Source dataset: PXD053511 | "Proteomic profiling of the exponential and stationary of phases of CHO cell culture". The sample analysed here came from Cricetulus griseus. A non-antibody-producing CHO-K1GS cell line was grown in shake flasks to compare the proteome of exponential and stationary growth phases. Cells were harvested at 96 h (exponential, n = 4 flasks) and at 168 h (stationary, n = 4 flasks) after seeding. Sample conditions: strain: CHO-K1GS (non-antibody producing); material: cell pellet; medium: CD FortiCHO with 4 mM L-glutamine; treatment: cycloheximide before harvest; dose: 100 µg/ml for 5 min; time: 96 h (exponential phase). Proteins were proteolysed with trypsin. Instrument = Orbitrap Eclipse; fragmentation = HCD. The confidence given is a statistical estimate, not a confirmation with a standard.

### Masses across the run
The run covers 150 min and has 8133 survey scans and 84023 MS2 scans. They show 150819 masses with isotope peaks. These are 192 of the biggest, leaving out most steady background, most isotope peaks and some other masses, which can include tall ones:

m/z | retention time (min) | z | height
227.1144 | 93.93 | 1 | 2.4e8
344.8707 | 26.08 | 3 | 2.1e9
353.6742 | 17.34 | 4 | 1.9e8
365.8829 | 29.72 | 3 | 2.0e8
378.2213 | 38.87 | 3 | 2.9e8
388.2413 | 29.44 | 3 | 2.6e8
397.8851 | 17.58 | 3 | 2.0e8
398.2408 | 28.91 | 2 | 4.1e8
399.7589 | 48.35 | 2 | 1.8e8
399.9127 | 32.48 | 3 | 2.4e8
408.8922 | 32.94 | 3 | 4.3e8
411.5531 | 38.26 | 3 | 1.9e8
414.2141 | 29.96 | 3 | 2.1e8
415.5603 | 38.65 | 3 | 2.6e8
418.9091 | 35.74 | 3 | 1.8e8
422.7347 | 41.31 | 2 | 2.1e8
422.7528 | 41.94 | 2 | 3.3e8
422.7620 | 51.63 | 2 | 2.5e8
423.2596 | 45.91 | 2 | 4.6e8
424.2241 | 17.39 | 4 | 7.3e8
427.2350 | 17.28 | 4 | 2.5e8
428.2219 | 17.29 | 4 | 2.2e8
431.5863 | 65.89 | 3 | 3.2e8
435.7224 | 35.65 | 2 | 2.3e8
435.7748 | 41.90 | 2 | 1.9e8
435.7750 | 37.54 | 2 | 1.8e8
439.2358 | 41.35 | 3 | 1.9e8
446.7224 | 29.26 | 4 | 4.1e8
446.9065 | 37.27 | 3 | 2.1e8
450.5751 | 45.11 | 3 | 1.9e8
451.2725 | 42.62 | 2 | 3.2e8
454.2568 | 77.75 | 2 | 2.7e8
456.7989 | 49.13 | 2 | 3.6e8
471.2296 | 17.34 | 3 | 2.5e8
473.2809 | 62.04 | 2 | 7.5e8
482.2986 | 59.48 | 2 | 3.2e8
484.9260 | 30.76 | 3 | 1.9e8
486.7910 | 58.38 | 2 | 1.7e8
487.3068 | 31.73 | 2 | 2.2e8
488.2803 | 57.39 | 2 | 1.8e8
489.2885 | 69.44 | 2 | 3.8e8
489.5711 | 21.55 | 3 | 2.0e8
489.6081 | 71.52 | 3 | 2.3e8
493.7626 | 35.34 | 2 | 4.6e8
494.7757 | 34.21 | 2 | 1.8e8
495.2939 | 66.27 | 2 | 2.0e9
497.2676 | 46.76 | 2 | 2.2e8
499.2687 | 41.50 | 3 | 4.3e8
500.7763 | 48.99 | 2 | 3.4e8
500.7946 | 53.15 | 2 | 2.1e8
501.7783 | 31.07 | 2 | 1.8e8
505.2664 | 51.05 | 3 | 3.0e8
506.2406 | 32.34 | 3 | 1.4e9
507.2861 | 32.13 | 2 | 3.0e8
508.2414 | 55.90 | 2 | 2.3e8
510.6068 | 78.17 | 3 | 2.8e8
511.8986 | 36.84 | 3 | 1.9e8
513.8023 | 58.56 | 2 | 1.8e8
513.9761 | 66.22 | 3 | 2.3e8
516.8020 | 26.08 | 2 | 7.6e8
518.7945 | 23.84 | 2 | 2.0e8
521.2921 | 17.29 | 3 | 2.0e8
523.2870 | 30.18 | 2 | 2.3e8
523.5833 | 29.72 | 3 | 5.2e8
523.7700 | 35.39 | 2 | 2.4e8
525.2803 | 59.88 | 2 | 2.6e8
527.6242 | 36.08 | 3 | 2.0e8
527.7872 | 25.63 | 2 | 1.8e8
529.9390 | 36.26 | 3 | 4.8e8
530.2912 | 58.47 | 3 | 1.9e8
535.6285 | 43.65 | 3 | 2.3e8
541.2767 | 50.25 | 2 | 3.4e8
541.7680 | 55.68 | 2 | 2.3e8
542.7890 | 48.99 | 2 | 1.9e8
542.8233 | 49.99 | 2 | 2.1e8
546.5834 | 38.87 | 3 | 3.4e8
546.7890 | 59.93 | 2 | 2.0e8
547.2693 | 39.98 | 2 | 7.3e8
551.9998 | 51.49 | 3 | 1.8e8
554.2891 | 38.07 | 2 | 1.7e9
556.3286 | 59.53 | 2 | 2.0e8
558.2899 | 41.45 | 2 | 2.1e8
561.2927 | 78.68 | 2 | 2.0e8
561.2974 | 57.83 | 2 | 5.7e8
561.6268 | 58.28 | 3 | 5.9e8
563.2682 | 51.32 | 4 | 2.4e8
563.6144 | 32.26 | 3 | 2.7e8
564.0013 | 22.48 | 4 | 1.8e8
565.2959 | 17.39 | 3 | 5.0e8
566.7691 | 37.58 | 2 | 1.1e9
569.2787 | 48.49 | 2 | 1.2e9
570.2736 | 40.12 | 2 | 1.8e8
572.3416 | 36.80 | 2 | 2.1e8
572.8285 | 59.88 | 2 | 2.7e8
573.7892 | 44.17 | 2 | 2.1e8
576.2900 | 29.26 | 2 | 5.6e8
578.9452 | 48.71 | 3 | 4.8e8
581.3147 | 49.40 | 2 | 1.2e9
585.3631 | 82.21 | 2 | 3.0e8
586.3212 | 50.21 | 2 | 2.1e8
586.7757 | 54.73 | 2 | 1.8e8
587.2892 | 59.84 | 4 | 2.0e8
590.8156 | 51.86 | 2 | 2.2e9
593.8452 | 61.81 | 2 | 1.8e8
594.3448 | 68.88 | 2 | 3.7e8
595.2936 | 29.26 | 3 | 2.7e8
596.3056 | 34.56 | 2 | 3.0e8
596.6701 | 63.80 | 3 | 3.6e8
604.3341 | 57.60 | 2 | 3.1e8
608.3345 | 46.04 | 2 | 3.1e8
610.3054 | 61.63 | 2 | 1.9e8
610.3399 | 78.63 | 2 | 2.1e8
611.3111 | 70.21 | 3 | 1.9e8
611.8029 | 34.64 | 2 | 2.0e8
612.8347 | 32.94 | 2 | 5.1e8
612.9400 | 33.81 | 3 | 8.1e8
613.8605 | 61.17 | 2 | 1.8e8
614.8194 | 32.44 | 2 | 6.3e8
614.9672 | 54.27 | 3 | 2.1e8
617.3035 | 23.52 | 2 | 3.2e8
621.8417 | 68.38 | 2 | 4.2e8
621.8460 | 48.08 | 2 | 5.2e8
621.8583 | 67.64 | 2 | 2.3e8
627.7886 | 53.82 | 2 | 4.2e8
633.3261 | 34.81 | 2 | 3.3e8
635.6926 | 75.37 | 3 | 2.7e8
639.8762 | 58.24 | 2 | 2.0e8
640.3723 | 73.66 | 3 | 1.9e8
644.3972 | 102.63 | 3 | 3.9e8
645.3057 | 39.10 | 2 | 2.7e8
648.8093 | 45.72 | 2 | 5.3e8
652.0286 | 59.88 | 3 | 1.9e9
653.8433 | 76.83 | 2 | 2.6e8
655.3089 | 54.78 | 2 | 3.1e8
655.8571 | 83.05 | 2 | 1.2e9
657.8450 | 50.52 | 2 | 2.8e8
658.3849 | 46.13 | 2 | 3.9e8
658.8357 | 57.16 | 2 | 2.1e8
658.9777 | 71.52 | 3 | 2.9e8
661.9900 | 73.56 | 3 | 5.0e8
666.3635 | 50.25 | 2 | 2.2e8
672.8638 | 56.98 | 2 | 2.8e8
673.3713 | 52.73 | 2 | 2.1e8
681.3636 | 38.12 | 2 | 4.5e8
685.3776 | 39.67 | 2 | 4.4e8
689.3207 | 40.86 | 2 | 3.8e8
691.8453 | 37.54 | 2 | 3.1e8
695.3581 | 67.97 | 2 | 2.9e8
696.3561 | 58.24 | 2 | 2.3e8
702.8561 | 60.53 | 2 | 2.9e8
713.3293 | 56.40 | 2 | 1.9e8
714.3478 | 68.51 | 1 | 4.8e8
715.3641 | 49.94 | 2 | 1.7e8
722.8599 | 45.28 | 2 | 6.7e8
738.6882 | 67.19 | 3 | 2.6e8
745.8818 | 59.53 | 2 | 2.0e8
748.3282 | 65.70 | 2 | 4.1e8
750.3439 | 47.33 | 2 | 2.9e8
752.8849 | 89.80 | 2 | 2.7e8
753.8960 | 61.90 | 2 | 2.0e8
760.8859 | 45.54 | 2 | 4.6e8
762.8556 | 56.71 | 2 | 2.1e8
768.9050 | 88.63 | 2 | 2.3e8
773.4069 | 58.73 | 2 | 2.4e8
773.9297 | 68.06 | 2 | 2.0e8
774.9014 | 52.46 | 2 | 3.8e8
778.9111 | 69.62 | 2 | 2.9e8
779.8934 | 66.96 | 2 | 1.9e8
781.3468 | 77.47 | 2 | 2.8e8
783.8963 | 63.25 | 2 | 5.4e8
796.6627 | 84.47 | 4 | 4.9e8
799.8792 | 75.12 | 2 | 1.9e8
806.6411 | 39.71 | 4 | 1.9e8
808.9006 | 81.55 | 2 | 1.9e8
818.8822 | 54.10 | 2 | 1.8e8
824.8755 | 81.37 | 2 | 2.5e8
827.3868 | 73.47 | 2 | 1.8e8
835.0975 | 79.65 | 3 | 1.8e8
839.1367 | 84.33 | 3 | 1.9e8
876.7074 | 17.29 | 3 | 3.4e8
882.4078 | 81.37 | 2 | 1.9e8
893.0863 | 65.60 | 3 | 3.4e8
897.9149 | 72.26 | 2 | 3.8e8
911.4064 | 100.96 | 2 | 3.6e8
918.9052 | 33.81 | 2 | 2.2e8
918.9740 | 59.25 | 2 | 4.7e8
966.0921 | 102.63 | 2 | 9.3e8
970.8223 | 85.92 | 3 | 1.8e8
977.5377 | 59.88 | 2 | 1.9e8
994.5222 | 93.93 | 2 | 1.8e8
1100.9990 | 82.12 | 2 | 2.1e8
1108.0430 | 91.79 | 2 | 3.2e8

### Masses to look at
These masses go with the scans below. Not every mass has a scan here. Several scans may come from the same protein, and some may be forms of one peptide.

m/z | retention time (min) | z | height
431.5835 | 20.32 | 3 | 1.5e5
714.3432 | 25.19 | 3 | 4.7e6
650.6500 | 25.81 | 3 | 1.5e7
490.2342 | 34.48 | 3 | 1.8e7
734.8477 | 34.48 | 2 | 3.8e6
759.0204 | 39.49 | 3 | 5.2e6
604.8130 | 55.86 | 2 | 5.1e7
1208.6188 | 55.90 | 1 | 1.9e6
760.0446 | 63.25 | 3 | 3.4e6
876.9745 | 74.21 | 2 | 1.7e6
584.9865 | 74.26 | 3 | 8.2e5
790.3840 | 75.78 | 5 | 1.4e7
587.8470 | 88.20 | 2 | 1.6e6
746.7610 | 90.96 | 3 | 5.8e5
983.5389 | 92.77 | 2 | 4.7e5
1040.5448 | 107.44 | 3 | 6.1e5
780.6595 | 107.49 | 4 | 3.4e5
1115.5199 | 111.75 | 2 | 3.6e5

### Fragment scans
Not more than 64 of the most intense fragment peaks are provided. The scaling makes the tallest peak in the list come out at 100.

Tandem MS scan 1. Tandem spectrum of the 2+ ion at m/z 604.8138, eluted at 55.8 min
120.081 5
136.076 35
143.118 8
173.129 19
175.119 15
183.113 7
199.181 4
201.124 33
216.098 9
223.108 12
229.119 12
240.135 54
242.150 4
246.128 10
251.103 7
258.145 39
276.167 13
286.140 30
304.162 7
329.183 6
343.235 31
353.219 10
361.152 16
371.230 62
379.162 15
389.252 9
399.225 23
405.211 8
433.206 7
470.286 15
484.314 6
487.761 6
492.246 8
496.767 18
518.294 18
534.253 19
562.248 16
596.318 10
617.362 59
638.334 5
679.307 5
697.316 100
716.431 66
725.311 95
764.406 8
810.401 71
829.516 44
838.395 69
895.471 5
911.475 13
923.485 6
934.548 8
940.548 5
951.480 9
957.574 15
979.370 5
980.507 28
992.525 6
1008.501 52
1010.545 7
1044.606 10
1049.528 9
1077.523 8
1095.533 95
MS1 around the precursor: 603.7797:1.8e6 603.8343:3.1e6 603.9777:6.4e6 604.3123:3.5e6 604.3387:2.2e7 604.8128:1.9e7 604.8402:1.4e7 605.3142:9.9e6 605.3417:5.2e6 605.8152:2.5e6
Best candidate: ISGLYEEIER
Certainty: 99%
Also possible: none close
Protein: Phospholipid-transporting ATPase (Atp8b4, A0A9J7KB10)
Explained peaks: 136.076 Y immonium, 173.129 a2, 175.119 y1, 183.113 b2-H2O, 201.124 b2, 240.135 b3-H2O, 258.145 b3, 304.162 y2, 343.235 a4, 353.219 b4-H2O, 371.230 b4, 838.395 y6, 951.480 y7, 1008.501 y8, 1077.523 y9-H2O, 1095.533 y9
Likely co-fragmented peptide: YSQLVVETIR, charge 2, m/z 604.34; its peaks: 251.103 b2, 379.162 b3, 389.252 y3, 492.246 b4, 518.294 y4, 617.362 y5, 716.431 y6, 829.516 y7, 957.574 y8, 1044.606 y9

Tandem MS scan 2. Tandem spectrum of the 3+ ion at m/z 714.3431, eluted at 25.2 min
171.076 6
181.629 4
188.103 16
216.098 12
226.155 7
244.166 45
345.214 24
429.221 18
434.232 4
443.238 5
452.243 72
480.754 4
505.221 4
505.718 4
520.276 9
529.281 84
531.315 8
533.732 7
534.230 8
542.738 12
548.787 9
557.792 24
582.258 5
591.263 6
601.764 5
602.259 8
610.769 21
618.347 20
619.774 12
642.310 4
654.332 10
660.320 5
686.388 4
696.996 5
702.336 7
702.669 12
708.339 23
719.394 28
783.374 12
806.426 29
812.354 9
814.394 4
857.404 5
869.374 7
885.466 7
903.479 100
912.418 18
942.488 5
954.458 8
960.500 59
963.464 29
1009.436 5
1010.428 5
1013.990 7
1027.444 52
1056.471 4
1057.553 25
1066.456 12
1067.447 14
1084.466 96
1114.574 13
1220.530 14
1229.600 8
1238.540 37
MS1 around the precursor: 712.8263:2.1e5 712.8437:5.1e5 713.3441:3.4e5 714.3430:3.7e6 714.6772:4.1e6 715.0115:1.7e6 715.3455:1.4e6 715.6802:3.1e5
Best candidate: NTGRPQEEDGPGPSTSSVTPK
Certainty: 99%
Also possible: none close
Protein: Selenoprotein S (Selenos, A0A9J7CH94)
Explained peaks: 188.103 a2, 216.098 b2, 226.155 y2-H2O, 244.166 y2, 345.214 y3, 429.221 b4, 443.238 y9-H2O²⁺, 452.243 y9²⁺, 480.754 y10²⁺, 505.221 b9-H2O²⁺, 505.718 b9-NH3²⁺, 520.276 y11-H2O²⁺, 529.281 y11²⁺, 531.315 y5, 533.732 b10-H2O²⁺, 534.230 b10-H2O²⁺ iso1, 542.738 b10²⁺, 548.787 y12-H2O²⁺, 557.792 y12²⁺, 582.258 b11-H2O²⁺, 591.263 b11²⁺, 610.769 b12-H2O²⁺, 618.347 y6, 619.774 b12²⁺, 654.332 b6, 708.339 precursor-H2O³⁺, 719.394 y7, 783.374 b7, 806.426 y8, 885.466 y9-H2O, 903.479 y9, 912.418 b8, 942.488 y10-H2O, 954.458 y19-H2O²⁺, 960.500 y10, 963.464 y19²⁺, 1009.436 b9-H2O, 1013.990 y20²⁺, 1027.444 b9, 1056.471 a10, 1057.553 y11, 1066.456 b10-H2O, 1067.447 b10-NH3, 1084.466 b10, 1114.574 y12, 1220.530 b12-H2O, 1229.600 y13, 1238.540 b12

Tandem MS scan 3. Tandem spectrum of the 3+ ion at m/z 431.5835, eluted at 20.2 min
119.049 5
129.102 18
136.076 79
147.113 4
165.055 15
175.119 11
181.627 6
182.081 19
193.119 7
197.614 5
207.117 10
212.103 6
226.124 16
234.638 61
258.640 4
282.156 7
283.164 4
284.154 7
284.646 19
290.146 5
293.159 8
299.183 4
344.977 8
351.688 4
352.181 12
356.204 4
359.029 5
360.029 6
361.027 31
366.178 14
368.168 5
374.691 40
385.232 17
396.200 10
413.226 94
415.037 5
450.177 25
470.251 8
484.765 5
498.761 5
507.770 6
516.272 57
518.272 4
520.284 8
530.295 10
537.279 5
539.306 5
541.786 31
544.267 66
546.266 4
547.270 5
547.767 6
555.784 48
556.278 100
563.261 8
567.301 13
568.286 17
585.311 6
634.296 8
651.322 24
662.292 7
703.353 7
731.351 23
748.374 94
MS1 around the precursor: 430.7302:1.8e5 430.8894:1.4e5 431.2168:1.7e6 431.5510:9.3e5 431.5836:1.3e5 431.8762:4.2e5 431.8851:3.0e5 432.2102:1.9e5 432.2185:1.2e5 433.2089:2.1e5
Best candidate: KSPHVTLPGSAAK
Certainty: 90%
Also possible: none close
Protein: Nucleolar and spindle-associated protein 1 (Nusap1, G3H104)
Explained peaks: 129.102 y1-H2O, 147.113 y1, 530.295 y6, 539.306 y11²⁺

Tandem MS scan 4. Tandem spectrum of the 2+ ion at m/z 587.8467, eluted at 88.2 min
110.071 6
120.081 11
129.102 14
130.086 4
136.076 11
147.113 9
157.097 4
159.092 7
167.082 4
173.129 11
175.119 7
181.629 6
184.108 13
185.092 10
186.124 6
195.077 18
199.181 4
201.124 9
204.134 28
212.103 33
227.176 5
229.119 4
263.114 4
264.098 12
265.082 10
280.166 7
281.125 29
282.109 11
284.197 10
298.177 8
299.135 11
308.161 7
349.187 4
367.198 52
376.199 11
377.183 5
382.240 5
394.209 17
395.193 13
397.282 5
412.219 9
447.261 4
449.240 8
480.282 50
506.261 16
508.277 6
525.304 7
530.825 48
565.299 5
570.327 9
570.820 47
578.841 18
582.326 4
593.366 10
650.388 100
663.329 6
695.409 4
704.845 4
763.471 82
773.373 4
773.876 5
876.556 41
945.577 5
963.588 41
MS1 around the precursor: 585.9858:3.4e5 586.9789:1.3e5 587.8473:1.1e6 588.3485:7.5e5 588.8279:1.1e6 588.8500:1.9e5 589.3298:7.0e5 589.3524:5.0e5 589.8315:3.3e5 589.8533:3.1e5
Best candidate: NPSLLGILYGK
Certainty: 99%
Also possible: none close
Protein: 1-acyl-sn-glycerol-3-phosphate acyltransferase gamma (Agpat3, G3H8X2)
Explained peaks: 129.102 y1-H2O, 130.086 y1-NH3, 136.076 Y immonium, 147.113 y1, 157.097 int(PS-CO), 167.082 int(PS-H2O), 173.129 int(SL-CO), 184.108 a2, 185.092 int(PS), 186.124 y2-H2O, 195.077 b2-NH3, 199.181 int(LL-CO), 201.124 int(SL), 204.134 y2, 212.103 b2, 227.176 int(LL), 280.166 int(PSL-H2O), 281.125 b3-H2O, 282.109 b3-NH3, 284.197 int(LLG), 298.177 int(PSL), 299.135 b3, 349.187 y3-H2O, 367.198 y3, 382.240 y7²⁺, 394.209 b4-H2O, 395.193 b4-NH3, 397.282 int(LLGI), 412.219 b4, 447.261 int(GILY), 480.282 y4, 508.277 b5-NH3, 525.304 b5, 530.825 y10²⁺, 565.299 b6-NH3, 578.841 precursor-H2O²⁺, 582.326 b6, 593.366 y5, 650.388 y6, 695.409 b7, 763.471 y7, 876.556 y8, 945.577 y9-H2O, 963.588 y9

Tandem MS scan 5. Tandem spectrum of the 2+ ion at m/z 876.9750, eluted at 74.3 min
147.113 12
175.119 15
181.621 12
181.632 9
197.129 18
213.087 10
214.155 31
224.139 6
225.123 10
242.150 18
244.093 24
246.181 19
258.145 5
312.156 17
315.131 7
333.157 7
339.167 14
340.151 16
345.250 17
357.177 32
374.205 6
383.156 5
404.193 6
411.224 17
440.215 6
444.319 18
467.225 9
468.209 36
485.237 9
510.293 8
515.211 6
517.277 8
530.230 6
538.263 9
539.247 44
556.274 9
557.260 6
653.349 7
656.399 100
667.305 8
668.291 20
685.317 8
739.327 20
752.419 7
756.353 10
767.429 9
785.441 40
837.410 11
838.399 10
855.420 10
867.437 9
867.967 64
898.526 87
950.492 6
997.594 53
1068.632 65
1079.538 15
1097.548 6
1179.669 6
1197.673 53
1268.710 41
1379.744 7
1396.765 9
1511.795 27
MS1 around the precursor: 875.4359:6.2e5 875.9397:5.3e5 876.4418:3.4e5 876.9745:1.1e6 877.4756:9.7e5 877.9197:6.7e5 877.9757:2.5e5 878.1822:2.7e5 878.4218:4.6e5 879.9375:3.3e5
Best candidate: QLDQAEAVLEPDVVVK
Certainty: 99%
Also possible: none close
Protein: Selenoprotein S (Selenos, A0A9J7CH94)
Explained peaks: 147.113 y1, 213.087 int(PD), 214.155 a2, 224.139 b2-H2O, 225.123 b2-NH3, 242.150 b2, 244.093 int(DQ), 246.181 y2, 312.156 int(PDV), 315.131 int(DQA), 339.167 b3-H2O, 340.151 b3-NH3, 345.250 y3, 357.177 b3, 411.224 int(PDVV), 444.319 y4, 467.225 b4-H2O, 468.209 b4-NH3, 485.237 b4, 510.293 int(PDVVV), 538.263 b5-H2O, 539.247 b5-NH3, 556.274 b5, 656.399 y6, 667.305 b6-H2O, 668.291 b6-NH3, 685.317 b6, 739.327 b7-NH3, 756.353 b7, 767.429 y7-H2O, 785.441 y7, 837.410 b8-H2O, 838.399 b8-NH3, 855.420 b8, 867.967 precursor-H2O²⁺, 898.526 y8, 950.492 b9-H2O, 997.594 y9, 1068.632 y10, 1079.538 b10-H2O, 1097.548 b10, 1179.669 y11-H2O, 1197.673 y11, 1268.710 y12, 1379.744 y13-NH3, 1396.765 y13, 1511.795 y14

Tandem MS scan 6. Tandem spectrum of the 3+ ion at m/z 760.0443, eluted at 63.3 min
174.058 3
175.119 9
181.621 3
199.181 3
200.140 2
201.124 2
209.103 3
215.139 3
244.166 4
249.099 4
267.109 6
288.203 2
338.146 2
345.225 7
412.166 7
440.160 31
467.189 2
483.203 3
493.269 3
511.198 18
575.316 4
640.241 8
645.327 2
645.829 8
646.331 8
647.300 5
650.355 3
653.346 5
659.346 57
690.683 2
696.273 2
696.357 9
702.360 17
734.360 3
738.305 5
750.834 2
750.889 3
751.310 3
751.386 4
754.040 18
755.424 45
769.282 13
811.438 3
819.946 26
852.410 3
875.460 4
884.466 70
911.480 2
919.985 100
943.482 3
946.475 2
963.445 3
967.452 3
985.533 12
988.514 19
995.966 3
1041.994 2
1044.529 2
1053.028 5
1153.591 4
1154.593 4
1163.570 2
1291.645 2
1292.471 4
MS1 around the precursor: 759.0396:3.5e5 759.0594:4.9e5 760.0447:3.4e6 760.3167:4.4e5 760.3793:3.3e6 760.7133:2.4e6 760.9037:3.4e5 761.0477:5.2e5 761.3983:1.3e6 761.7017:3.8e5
Best candidate: (ac)-MEHAEEPLSARPALETEGLR
Certainty: 99%
Also possible: none close
Protein: Selenoprotein S (Selenos, A0A9J7CH94)
Explained peaks: 174.058 b1, 175.119 y1, 201.124 int(LS), 209.103 int(HA), 249.099 int(EH-H2O), 267.109 int(EH), 288.203 y2, 338.146 int(EHA), 345.225 y3, 412.166 a3, 440.160 b3, 467.189 int(EHAE), 483.203 a4, 493.269 y9²⁺, 511.198 b4, 575.316 y5, 640.241 b5, 647.300 b11²⁺, 650.355 y12²⁺, 659.346 y18³⁺, 702.360 y19³⁺, 754.040 precursor-H2O³⁺, 755.424 y14²⁺, 769.282 b6, 811.438 y15-NH3²⁺, 819.946 y15²⁺, 852.410 b15²⁺, 875.460 y16-H2O²⁺, 884.466 y16²⁺, 911.480 y17-NH3²⁺, 919.985 y17²⁺, 967.452 b17²⁺, 985.533 y9, 988.514 y18²⁺, 995.966 b18²⁺, 1044.529 y19-NH3²⁺, 1053.028 y19²⁺

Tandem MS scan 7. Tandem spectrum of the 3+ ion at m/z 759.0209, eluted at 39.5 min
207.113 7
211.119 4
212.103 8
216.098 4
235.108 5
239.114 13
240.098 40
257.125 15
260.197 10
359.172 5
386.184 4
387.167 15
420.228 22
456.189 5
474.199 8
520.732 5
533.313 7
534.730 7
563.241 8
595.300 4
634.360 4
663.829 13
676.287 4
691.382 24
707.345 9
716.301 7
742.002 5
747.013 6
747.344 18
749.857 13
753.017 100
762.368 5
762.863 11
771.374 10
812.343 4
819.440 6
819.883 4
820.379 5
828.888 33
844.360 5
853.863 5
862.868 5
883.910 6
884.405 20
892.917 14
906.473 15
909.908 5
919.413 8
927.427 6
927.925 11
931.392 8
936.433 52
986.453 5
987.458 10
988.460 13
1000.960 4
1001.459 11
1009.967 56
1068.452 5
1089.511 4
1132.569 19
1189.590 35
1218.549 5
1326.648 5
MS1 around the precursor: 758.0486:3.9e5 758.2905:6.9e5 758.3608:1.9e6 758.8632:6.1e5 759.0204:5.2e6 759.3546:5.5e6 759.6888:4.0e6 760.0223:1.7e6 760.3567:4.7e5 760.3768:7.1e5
Best candidate: QQFSQDQSHGPESQGTIC(cam)LK
Certainty: 99%
Also possible: none close
Protein: Nucleolar and spindle-associated protein 1 (Nusap1, G3H104)
Explained peaks: 207.113 int(FS-CO), 216.098 int(SQ), 235.108 int(FS), 239.114 b2-H2O, 240.098 b2-NH3, 257.125 b2, 260.197 y2, 386.184 b3-H2O, 387.167 b3-NH3, 420.228 y3, 474.199 b4-NH3, 533.313 y4, 534.730 b9-H2O²⁺, 563.241 b10-H2O²⁺, 595.300 y11²⁺, 634.360 y5, 663.829 y12²⁺, 676.287 b12-H2O²⁺, 691.382 y6, 707.345 y13²⁺, 716.301 b6-H2O, 753.017 precursor-H2O³⁺, 762.368 y14-H2O²⁺, 762.863 y14-NH3²⁺, 771.374 y14²⁺, 812.343 b15-H2O²⁺, 819.440 y7, 819.883 y15-H2O²⁺, 820.379 y15-NH3²⁺, 828.888 y15²⁺, 844.360 b7-H2O, 862.868 b16-H2O²⁺, 883.910 y16-H2O²⁺, 884.405 y16-NH3²⁺, 892.917 y16²⁺, 906.473 y8, 919.413 b17-H2O²⁺, 927.427 y17-H2O²⁺, 927.925 y17-NH3²⁺, 931.392 b8-H2O, 936.433 y17²⁺, 1000.960 y18-H2O²⁺, 1001.459 y18-NH3²⁺, 1009.967 y18²⁺, 1068.452 b9-H2O, 1132.569 y10, 1189.590 y11, 1326.648 y12

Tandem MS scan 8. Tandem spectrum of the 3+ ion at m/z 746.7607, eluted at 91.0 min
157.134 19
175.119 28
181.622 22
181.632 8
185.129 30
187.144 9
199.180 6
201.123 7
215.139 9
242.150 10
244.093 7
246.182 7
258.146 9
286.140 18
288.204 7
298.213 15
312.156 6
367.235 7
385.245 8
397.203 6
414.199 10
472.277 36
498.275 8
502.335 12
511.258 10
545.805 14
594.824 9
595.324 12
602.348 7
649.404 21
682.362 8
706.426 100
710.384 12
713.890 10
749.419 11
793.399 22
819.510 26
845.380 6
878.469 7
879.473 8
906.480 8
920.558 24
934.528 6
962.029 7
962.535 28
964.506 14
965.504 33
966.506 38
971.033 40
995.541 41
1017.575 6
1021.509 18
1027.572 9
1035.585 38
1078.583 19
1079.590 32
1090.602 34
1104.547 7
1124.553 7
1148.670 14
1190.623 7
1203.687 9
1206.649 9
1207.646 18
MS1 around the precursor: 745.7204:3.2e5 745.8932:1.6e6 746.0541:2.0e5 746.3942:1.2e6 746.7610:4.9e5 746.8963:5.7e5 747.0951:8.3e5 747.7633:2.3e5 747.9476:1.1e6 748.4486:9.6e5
Best candidate: AIIPRPEGGAQLDTLGFTILR
Certainty: 99%
Also possible: none close
Protein: Rho GTPase-activating protein 10 (Arhgap10, A0A8C2M883)
Explained peaks: 157.134 a2, 175.119 y1, 185.129 b2, 187.144 int(TL-CO), 215.139 int(TL), 242.150 int(QL), 244.093 int(EGG), 288.204 y2, 298.213 b3, 502.335 y4, 545.805 b11²⁺, 602.348 b12²⁺, 649.404 y5, 706.426 y6, 710.384 b14²⁺, 819.510 y7, 920.558 y8, 962.029 y18-H2O²⁺, 962.535 b10, 971.033 y18²⁺, 1017.575 y9-H2O, 1027.572 y19²⁺, 1035.585 y9, 1090.602 b11, 1148.670 y10, 1203.687 b12

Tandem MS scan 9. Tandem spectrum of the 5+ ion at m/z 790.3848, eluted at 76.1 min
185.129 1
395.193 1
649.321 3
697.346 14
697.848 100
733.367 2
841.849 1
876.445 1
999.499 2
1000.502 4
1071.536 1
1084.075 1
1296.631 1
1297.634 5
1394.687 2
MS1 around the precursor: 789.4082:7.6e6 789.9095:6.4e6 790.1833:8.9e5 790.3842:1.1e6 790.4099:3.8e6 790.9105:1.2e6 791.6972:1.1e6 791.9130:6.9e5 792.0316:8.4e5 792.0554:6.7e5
Best candidate: unassigned

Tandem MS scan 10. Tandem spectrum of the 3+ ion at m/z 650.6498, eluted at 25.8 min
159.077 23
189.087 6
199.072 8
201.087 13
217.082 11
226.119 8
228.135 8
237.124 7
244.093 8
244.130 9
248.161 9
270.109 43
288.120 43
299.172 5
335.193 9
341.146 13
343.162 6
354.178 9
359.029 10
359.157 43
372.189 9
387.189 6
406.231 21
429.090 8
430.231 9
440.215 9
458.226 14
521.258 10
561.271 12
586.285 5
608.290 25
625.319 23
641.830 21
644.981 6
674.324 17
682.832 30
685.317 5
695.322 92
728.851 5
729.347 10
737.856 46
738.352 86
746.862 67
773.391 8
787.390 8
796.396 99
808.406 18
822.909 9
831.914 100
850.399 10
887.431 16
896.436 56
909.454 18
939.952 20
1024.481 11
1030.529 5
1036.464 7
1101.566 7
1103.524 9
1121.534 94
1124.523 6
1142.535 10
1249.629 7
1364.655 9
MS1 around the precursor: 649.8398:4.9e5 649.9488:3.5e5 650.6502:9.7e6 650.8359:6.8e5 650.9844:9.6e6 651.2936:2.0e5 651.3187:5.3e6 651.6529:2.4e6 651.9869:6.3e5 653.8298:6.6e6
Best candidate: no confident match

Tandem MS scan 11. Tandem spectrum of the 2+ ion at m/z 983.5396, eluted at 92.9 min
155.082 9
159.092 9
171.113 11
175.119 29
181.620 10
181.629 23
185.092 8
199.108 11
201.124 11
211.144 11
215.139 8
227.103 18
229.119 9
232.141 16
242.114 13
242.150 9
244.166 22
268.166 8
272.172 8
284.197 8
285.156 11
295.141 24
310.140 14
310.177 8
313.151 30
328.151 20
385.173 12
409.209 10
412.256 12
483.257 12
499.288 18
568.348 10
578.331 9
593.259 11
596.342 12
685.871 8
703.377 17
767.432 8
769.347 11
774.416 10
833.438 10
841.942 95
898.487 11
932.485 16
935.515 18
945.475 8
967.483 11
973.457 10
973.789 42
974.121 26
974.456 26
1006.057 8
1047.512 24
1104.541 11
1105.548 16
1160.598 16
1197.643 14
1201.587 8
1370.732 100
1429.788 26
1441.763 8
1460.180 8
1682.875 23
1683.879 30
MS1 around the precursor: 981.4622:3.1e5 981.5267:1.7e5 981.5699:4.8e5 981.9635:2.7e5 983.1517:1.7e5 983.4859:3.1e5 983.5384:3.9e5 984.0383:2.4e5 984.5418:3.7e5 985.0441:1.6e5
Best candidate: GLLPGSAPILDSAAGFSPAPK
Certainty: 99%
Also possible: none close
Protein: Cyclin-L2 isoform X2 (Ccnl2, A0A9J7JDF3)
Explained peaks: 171.113 b2, 242.114 int(PGS), 244.166 y2, 268.166 int(LPG), 284.197 b3, 313.151 int(PGSA), 412.256 y4, 499.288 y5, 568.348 a7, 578.331 b7-H2O, 596.342 b7, 685.871 y14²⁺, 703.377 y7, 774.416 y8, 841.942 y18²⁺, 898.487 y19²⁺, 932.485 y10, 1047.512 y11, 1160.598 y12, 1370.732 y14, 1441.763 y15, 1682.875 y18, 1683.879 y18 iso1

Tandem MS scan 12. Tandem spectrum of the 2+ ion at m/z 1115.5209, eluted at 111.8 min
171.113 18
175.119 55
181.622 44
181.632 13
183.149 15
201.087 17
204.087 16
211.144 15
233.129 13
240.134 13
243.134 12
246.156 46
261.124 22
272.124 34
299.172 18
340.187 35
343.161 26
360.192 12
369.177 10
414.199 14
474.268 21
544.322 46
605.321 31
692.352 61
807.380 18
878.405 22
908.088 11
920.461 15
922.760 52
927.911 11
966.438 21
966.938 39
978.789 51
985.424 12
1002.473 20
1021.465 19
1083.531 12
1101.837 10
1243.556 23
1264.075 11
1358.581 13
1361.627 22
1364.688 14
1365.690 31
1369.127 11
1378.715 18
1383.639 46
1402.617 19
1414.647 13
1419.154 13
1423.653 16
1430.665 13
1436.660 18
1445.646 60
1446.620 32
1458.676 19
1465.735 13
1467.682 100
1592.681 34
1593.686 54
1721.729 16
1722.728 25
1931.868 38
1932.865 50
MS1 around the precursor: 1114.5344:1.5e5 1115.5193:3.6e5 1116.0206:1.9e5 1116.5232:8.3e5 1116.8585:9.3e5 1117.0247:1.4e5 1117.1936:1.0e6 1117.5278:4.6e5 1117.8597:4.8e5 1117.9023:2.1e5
Best candidate: GLQPLEFSDC(cam)YLDSPWFR
Certainty: 99%
Also possible: none close
Protein: Rho GTPase-activating protein 10 (Arhgap10, A0A8C2M883)
Explained peaks: 171.113 b2, 175.119 y1, 299.172 b3, 340.187 int(PLE), 605.321 y4, 692.352 y5, 807.380 y6, 920.461 y7, 966.438 y15²⁺, 966.938 y15²⁺ iso1, 1021.465 y16-H2O²⁺, 1083.531 y8, 1243.556 y9, 1358.581 y10, 1423.653 b12, 1592.681 y12, 1593.686 y12 iso1, 1721.729 y13, 1722.728 y13 iso1, 1931.868 y15, 1932.865 y15 iso1

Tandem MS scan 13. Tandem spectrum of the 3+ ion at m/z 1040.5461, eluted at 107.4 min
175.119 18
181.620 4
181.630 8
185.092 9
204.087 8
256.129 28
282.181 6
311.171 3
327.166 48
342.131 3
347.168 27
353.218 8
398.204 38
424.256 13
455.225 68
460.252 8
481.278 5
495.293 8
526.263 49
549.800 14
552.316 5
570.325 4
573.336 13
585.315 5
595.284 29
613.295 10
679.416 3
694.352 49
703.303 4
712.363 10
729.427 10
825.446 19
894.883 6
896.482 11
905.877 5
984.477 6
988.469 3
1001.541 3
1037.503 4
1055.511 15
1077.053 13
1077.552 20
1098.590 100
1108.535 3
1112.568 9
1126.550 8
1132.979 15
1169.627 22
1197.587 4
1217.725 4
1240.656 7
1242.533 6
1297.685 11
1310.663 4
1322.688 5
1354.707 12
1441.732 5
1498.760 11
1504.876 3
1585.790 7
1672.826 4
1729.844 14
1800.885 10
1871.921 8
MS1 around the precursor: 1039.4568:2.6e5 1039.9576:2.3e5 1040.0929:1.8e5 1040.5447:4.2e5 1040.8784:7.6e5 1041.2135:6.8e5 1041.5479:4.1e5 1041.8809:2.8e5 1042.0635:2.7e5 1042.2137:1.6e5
Best candidate: (ac)-AAAAAGASVLAAPALAAGSSGSGGAAPGSQGVLIGDR
Certainty: 99%
Also possible: none close
Protein: Cyclin-L2 isoform X2 (Ccnl2, A0A9J7JDF3)
Explained peaks: 175.119 y1, 185.092 b2, 256.129 b3, 282.181 int(PAL), 311.171 int(AAPA), 327.166 b4, 347.168 y3, 353.218 int(LAAP), 398.204 b5, 424.256 int(PALAA), 455.225 b6, 460.252 y4, 481.278 int(PALAAG), 526.263 b7, 549.800 y11²⁺, 573.336 y5, 585.315 y12²⁺, 595.284 b8-H2O, 613.295 b8, 694.352 b9-H2O, 712.363 b9, 729.427 y7, 825.446 b10, 896.482 b11, 1001.541 y10, 1077.053 y25²⁺, 1077.552 y25²⁺ iso1, 1098.590 y11, 1112.568 y26²⁺, 1169.627 y12, 1240.656 y13, 1297.685 y14, 1354.707 y15, 1441.732 y16, 1498.760 y17, 1585.790 y18, 1672.826 y19, 1729.844 y20, 1800.885 y21, 1871.921 y22

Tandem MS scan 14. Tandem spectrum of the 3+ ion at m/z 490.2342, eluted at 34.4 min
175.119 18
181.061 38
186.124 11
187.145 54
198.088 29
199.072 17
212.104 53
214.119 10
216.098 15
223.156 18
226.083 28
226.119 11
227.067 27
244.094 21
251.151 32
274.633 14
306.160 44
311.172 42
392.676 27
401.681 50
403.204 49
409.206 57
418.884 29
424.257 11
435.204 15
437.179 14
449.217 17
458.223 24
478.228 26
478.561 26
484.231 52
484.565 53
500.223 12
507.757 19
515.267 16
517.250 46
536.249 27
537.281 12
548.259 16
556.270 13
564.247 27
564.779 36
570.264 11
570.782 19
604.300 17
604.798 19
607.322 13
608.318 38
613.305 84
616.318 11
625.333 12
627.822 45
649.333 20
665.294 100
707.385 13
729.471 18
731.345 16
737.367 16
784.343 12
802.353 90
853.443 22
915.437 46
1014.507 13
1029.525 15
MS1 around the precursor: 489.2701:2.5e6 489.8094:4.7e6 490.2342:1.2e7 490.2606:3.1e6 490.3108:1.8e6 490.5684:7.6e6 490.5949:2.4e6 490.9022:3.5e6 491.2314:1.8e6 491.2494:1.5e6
Best candidate: QDPNVLHTEEMR
Certainty: 99%
Also possible: none close
Protein: Hsc70-interacting protein (St13, A0A8C2MK02)
Explained peaks: 175.119 y1, 186.124 int(NV-CO), 212.104 int(PN), 214.119 int(NV), 216.098 a2, 226.083 b2-H2O, 227.067 b2-NH3, 244.094 b2, 306.160 y2, 311.172 int(PNV), 392.676 y6-H2O²⁺, 401.681 y6²⁺, 409.206 y10³⁺, 424.257 int(PNVL), 435.204 y3, 437.179 b4-H2O, 449.217 y7-H2O²⁺, 458.223 y7²⁺, 484.231 precursor-H2O³⁺, 484.565 precursor-H2O³⁺ iso1, 507.757 y8²⁺, 536.249 b5-H2O, 556.270 y9-NH3²⁺, 564.247 y4, 564.779 y9²⁺, 604.300 y10-H2O²⁺, 604.798 y10-NH3²⁺, 613.305 y10²⁺, 649.333 b6-H2O, 665.294 y5, 784.343 y6-H2O, 802.353 y6, 915.437 y7, 1014.507 y8
Likely co-fragmented peptide: LHSISSIDVNGGNR, charge 3, m/z 490.26; its peaks: 251.151 b2, 403.204 y4, 517.250 y5, 616.318 y6, 625.333 b6, 731.345 y7, 853.443 b8

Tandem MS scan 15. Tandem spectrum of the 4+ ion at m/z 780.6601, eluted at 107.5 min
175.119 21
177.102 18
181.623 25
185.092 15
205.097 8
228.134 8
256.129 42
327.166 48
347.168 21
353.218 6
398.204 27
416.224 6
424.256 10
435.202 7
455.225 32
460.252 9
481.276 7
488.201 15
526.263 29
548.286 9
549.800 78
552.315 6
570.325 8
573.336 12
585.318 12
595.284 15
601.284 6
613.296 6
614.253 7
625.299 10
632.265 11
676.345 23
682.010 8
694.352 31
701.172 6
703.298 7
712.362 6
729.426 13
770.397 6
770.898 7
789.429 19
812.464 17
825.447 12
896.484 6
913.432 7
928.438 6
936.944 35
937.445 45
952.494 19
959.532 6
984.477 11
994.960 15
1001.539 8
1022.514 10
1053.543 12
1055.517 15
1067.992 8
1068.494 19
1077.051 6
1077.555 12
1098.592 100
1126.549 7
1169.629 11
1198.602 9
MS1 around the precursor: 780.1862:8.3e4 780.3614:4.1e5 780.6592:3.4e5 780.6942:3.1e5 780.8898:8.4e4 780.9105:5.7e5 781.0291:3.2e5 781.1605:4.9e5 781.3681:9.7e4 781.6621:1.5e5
The same neutral mass as scan 13, in a different charge state and at about the same time. Recurring here: that scan's y5, y7, y10, y11, y11²⁺, y12, y12²⁺ and y25²⁺.
Best candidate: (ac)-AAAAAGASVLAAPALAAGSSGSGGAAPGSQGVLIGDR
Certainty: 99%
Also possible: none close
Protein: Cyclin-L2 isoform X2 (Ccnl2, A0A9J7JDF3)
Explained peaks: 175.119 y1, 185.092 b2, 228.134 a3, 256.129 b3, 327.166 b4, 347.168 y3, 353.218 int(LAAP), 398.204 b5, 424.256 int(PALAA), 455.225 b6, 460.252 y4, 481.276 int(PALAAG), 526.263 b7, 549.800 y11²⁺, 573.336 y5, 585.318 y12²⁺, 595.284 b8-H2O, 613.296 b8, 694.352 b9-H2O, 712.362 b9, 729.426 y7, 825.447 b10, 896.484 b11, 1001.539 y10, 1077.051 y25²⁺, 1077.555 y25²⁺ iso1, 1098.592 y11, 1169.629 y12

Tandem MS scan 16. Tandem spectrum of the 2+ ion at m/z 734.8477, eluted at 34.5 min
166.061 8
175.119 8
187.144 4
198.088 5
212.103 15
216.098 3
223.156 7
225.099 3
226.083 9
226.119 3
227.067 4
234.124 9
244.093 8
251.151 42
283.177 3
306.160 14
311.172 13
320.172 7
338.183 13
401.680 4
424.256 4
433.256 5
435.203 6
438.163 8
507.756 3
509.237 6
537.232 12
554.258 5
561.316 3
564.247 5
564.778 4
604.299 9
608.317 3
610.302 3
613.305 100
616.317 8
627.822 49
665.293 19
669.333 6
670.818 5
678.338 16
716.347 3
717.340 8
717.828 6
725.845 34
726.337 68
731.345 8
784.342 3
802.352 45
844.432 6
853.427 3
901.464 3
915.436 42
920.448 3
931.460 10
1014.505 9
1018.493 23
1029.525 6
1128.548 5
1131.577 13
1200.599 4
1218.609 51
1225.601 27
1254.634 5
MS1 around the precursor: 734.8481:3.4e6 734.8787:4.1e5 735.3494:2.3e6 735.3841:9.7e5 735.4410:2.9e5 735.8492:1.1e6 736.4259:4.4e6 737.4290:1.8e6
The same neutral mass as scan 14, at another charge and at about the same time. Shared peaks include scan 14's y5, y6, y6²⁺, y7, y8, y8²⁺, y9²⁺ and y10²⁺.
Best candidate: QDPNVLHTEEMR
Certainty: 99%
Also possible: none close
Protein: Hsc70-interacting protein (St13, A0A8C2MK02)
Explained peaks: 175.119 y1, 212.103 int(PN), 216.098 a2, 226.083 b2-H2O, 227.067 b2-NH3, 244.093 b2, 306.160 y2, 311.172 int(PNV), 401.680 y6²⁺, 424.256 int(PNVL), 435.203 y3, 438.163 b4-NH3, 507.756 y8²⁺, 509.237 b9-NH3²⁺, 537.232 b5-NH3, 554.258 b5, 561.316 int(PNVLH), 564.247 y4, 564.778 y9²⁺, 604.299 y10-H2O²⁺, 613.305 y10²⁺, 665.293 y5, 670.818 y11²⁺, 725.845 precursor-H2O²⁺, 726.337 precursor-NH3²⁺, 784.342 y6-H2O, 802.352 y6, 915.436 y7, 1014.505 y8, 1128.548 y9, 1225.601 y10
Likely co-fragmented peptide: LHSISSIDVNGGNR, charge 2, m/z 734.88; its peaks: 251.151 b2, 338.183 b3, 616.317 y6, 731.345 y7, 844.432 y8, 931.460 y9, 1018.493 y10, 1131.577 y11, 1218.609 y12

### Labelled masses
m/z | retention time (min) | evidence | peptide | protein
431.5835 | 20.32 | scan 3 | KSPHVTLPGSAAK | Nusap1
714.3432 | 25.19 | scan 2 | NTGRPQEEDGPGPSTSSVTPK | Selenos
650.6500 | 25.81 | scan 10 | unassigned | -
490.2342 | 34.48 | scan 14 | QDPNVLHTEEMR | St13
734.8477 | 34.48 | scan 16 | QDPNVLHTEEMR | St13
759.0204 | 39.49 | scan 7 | QQFSQDQSHGPESQGTIC(cam)LK | Nusap1
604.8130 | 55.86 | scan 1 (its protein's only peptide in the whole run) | ISGLYEEIER | Atp8b4 (rests on one peptide)
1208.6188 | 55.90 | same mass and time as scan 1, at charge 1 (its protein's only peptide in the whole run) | ISGLYEEIER | Atp8b4 (rests on one peptide)
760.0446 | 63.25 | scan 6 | (ac)-MEHAEEPLSARPALETEGLR | Selenos
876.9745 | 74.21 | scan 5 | QLDQAEAVLEPDVVVK | Selenos
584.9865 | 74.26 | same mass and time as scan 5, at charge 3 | QLDQAEAVLEPDVVVK | Selenos
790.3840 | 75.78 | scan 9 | unassigned | -
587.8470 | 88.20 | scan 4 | NPSLLGILYGK | Agpat3
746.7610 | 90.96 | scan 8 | AIIPRPEGGAQLDTLGFTILR | Arhgap10
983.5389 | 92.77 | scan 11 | GLLPGSAPILDSAAGFSPAPK | Ccnl2
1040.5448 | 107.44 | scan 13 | (ac)-AAAAAGASVLAAPALAAGSSGSGGAAPGSQGVLIGDR | Ccnl2
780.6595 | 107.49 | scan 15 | (ac)-AAAAAGASVLAAPALAAGSSGSGGAAPGSQGVLIGDR | Ccnl2
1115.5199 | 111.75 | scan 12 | GLQPLEFSDC(cam)YLDSPWFR | Arhgap10

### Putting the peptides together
- Scans 2, 5 and 6: 3 peptides of Selenoprotein S (Selenos, A0A9J7CH94). These scans cover residues 1-20, 62-77 and 131-151 of its 190 residues.
- Scans 3 and 7: 2 peptides of Nucleolar and spindle-associated protein 1 (Nusap1, G3H104). These scans cover residues 250-269 and 306-318 of its 448 residues.
- Scans 8 and 12: 2 peptides of Rho GTPase-activating protein 10 (Arhgap10, A0A8C2M883). These scans cover residues 2-19 and 380-400 of its 786 residues.
- Scans 11, 13 and 15: 2 peptides of Cyclin-L2 isoform X2 (Ccnl2, A0A9J7JDF3). These scans cover residues 2-38 and 312-332 of its 519 residues.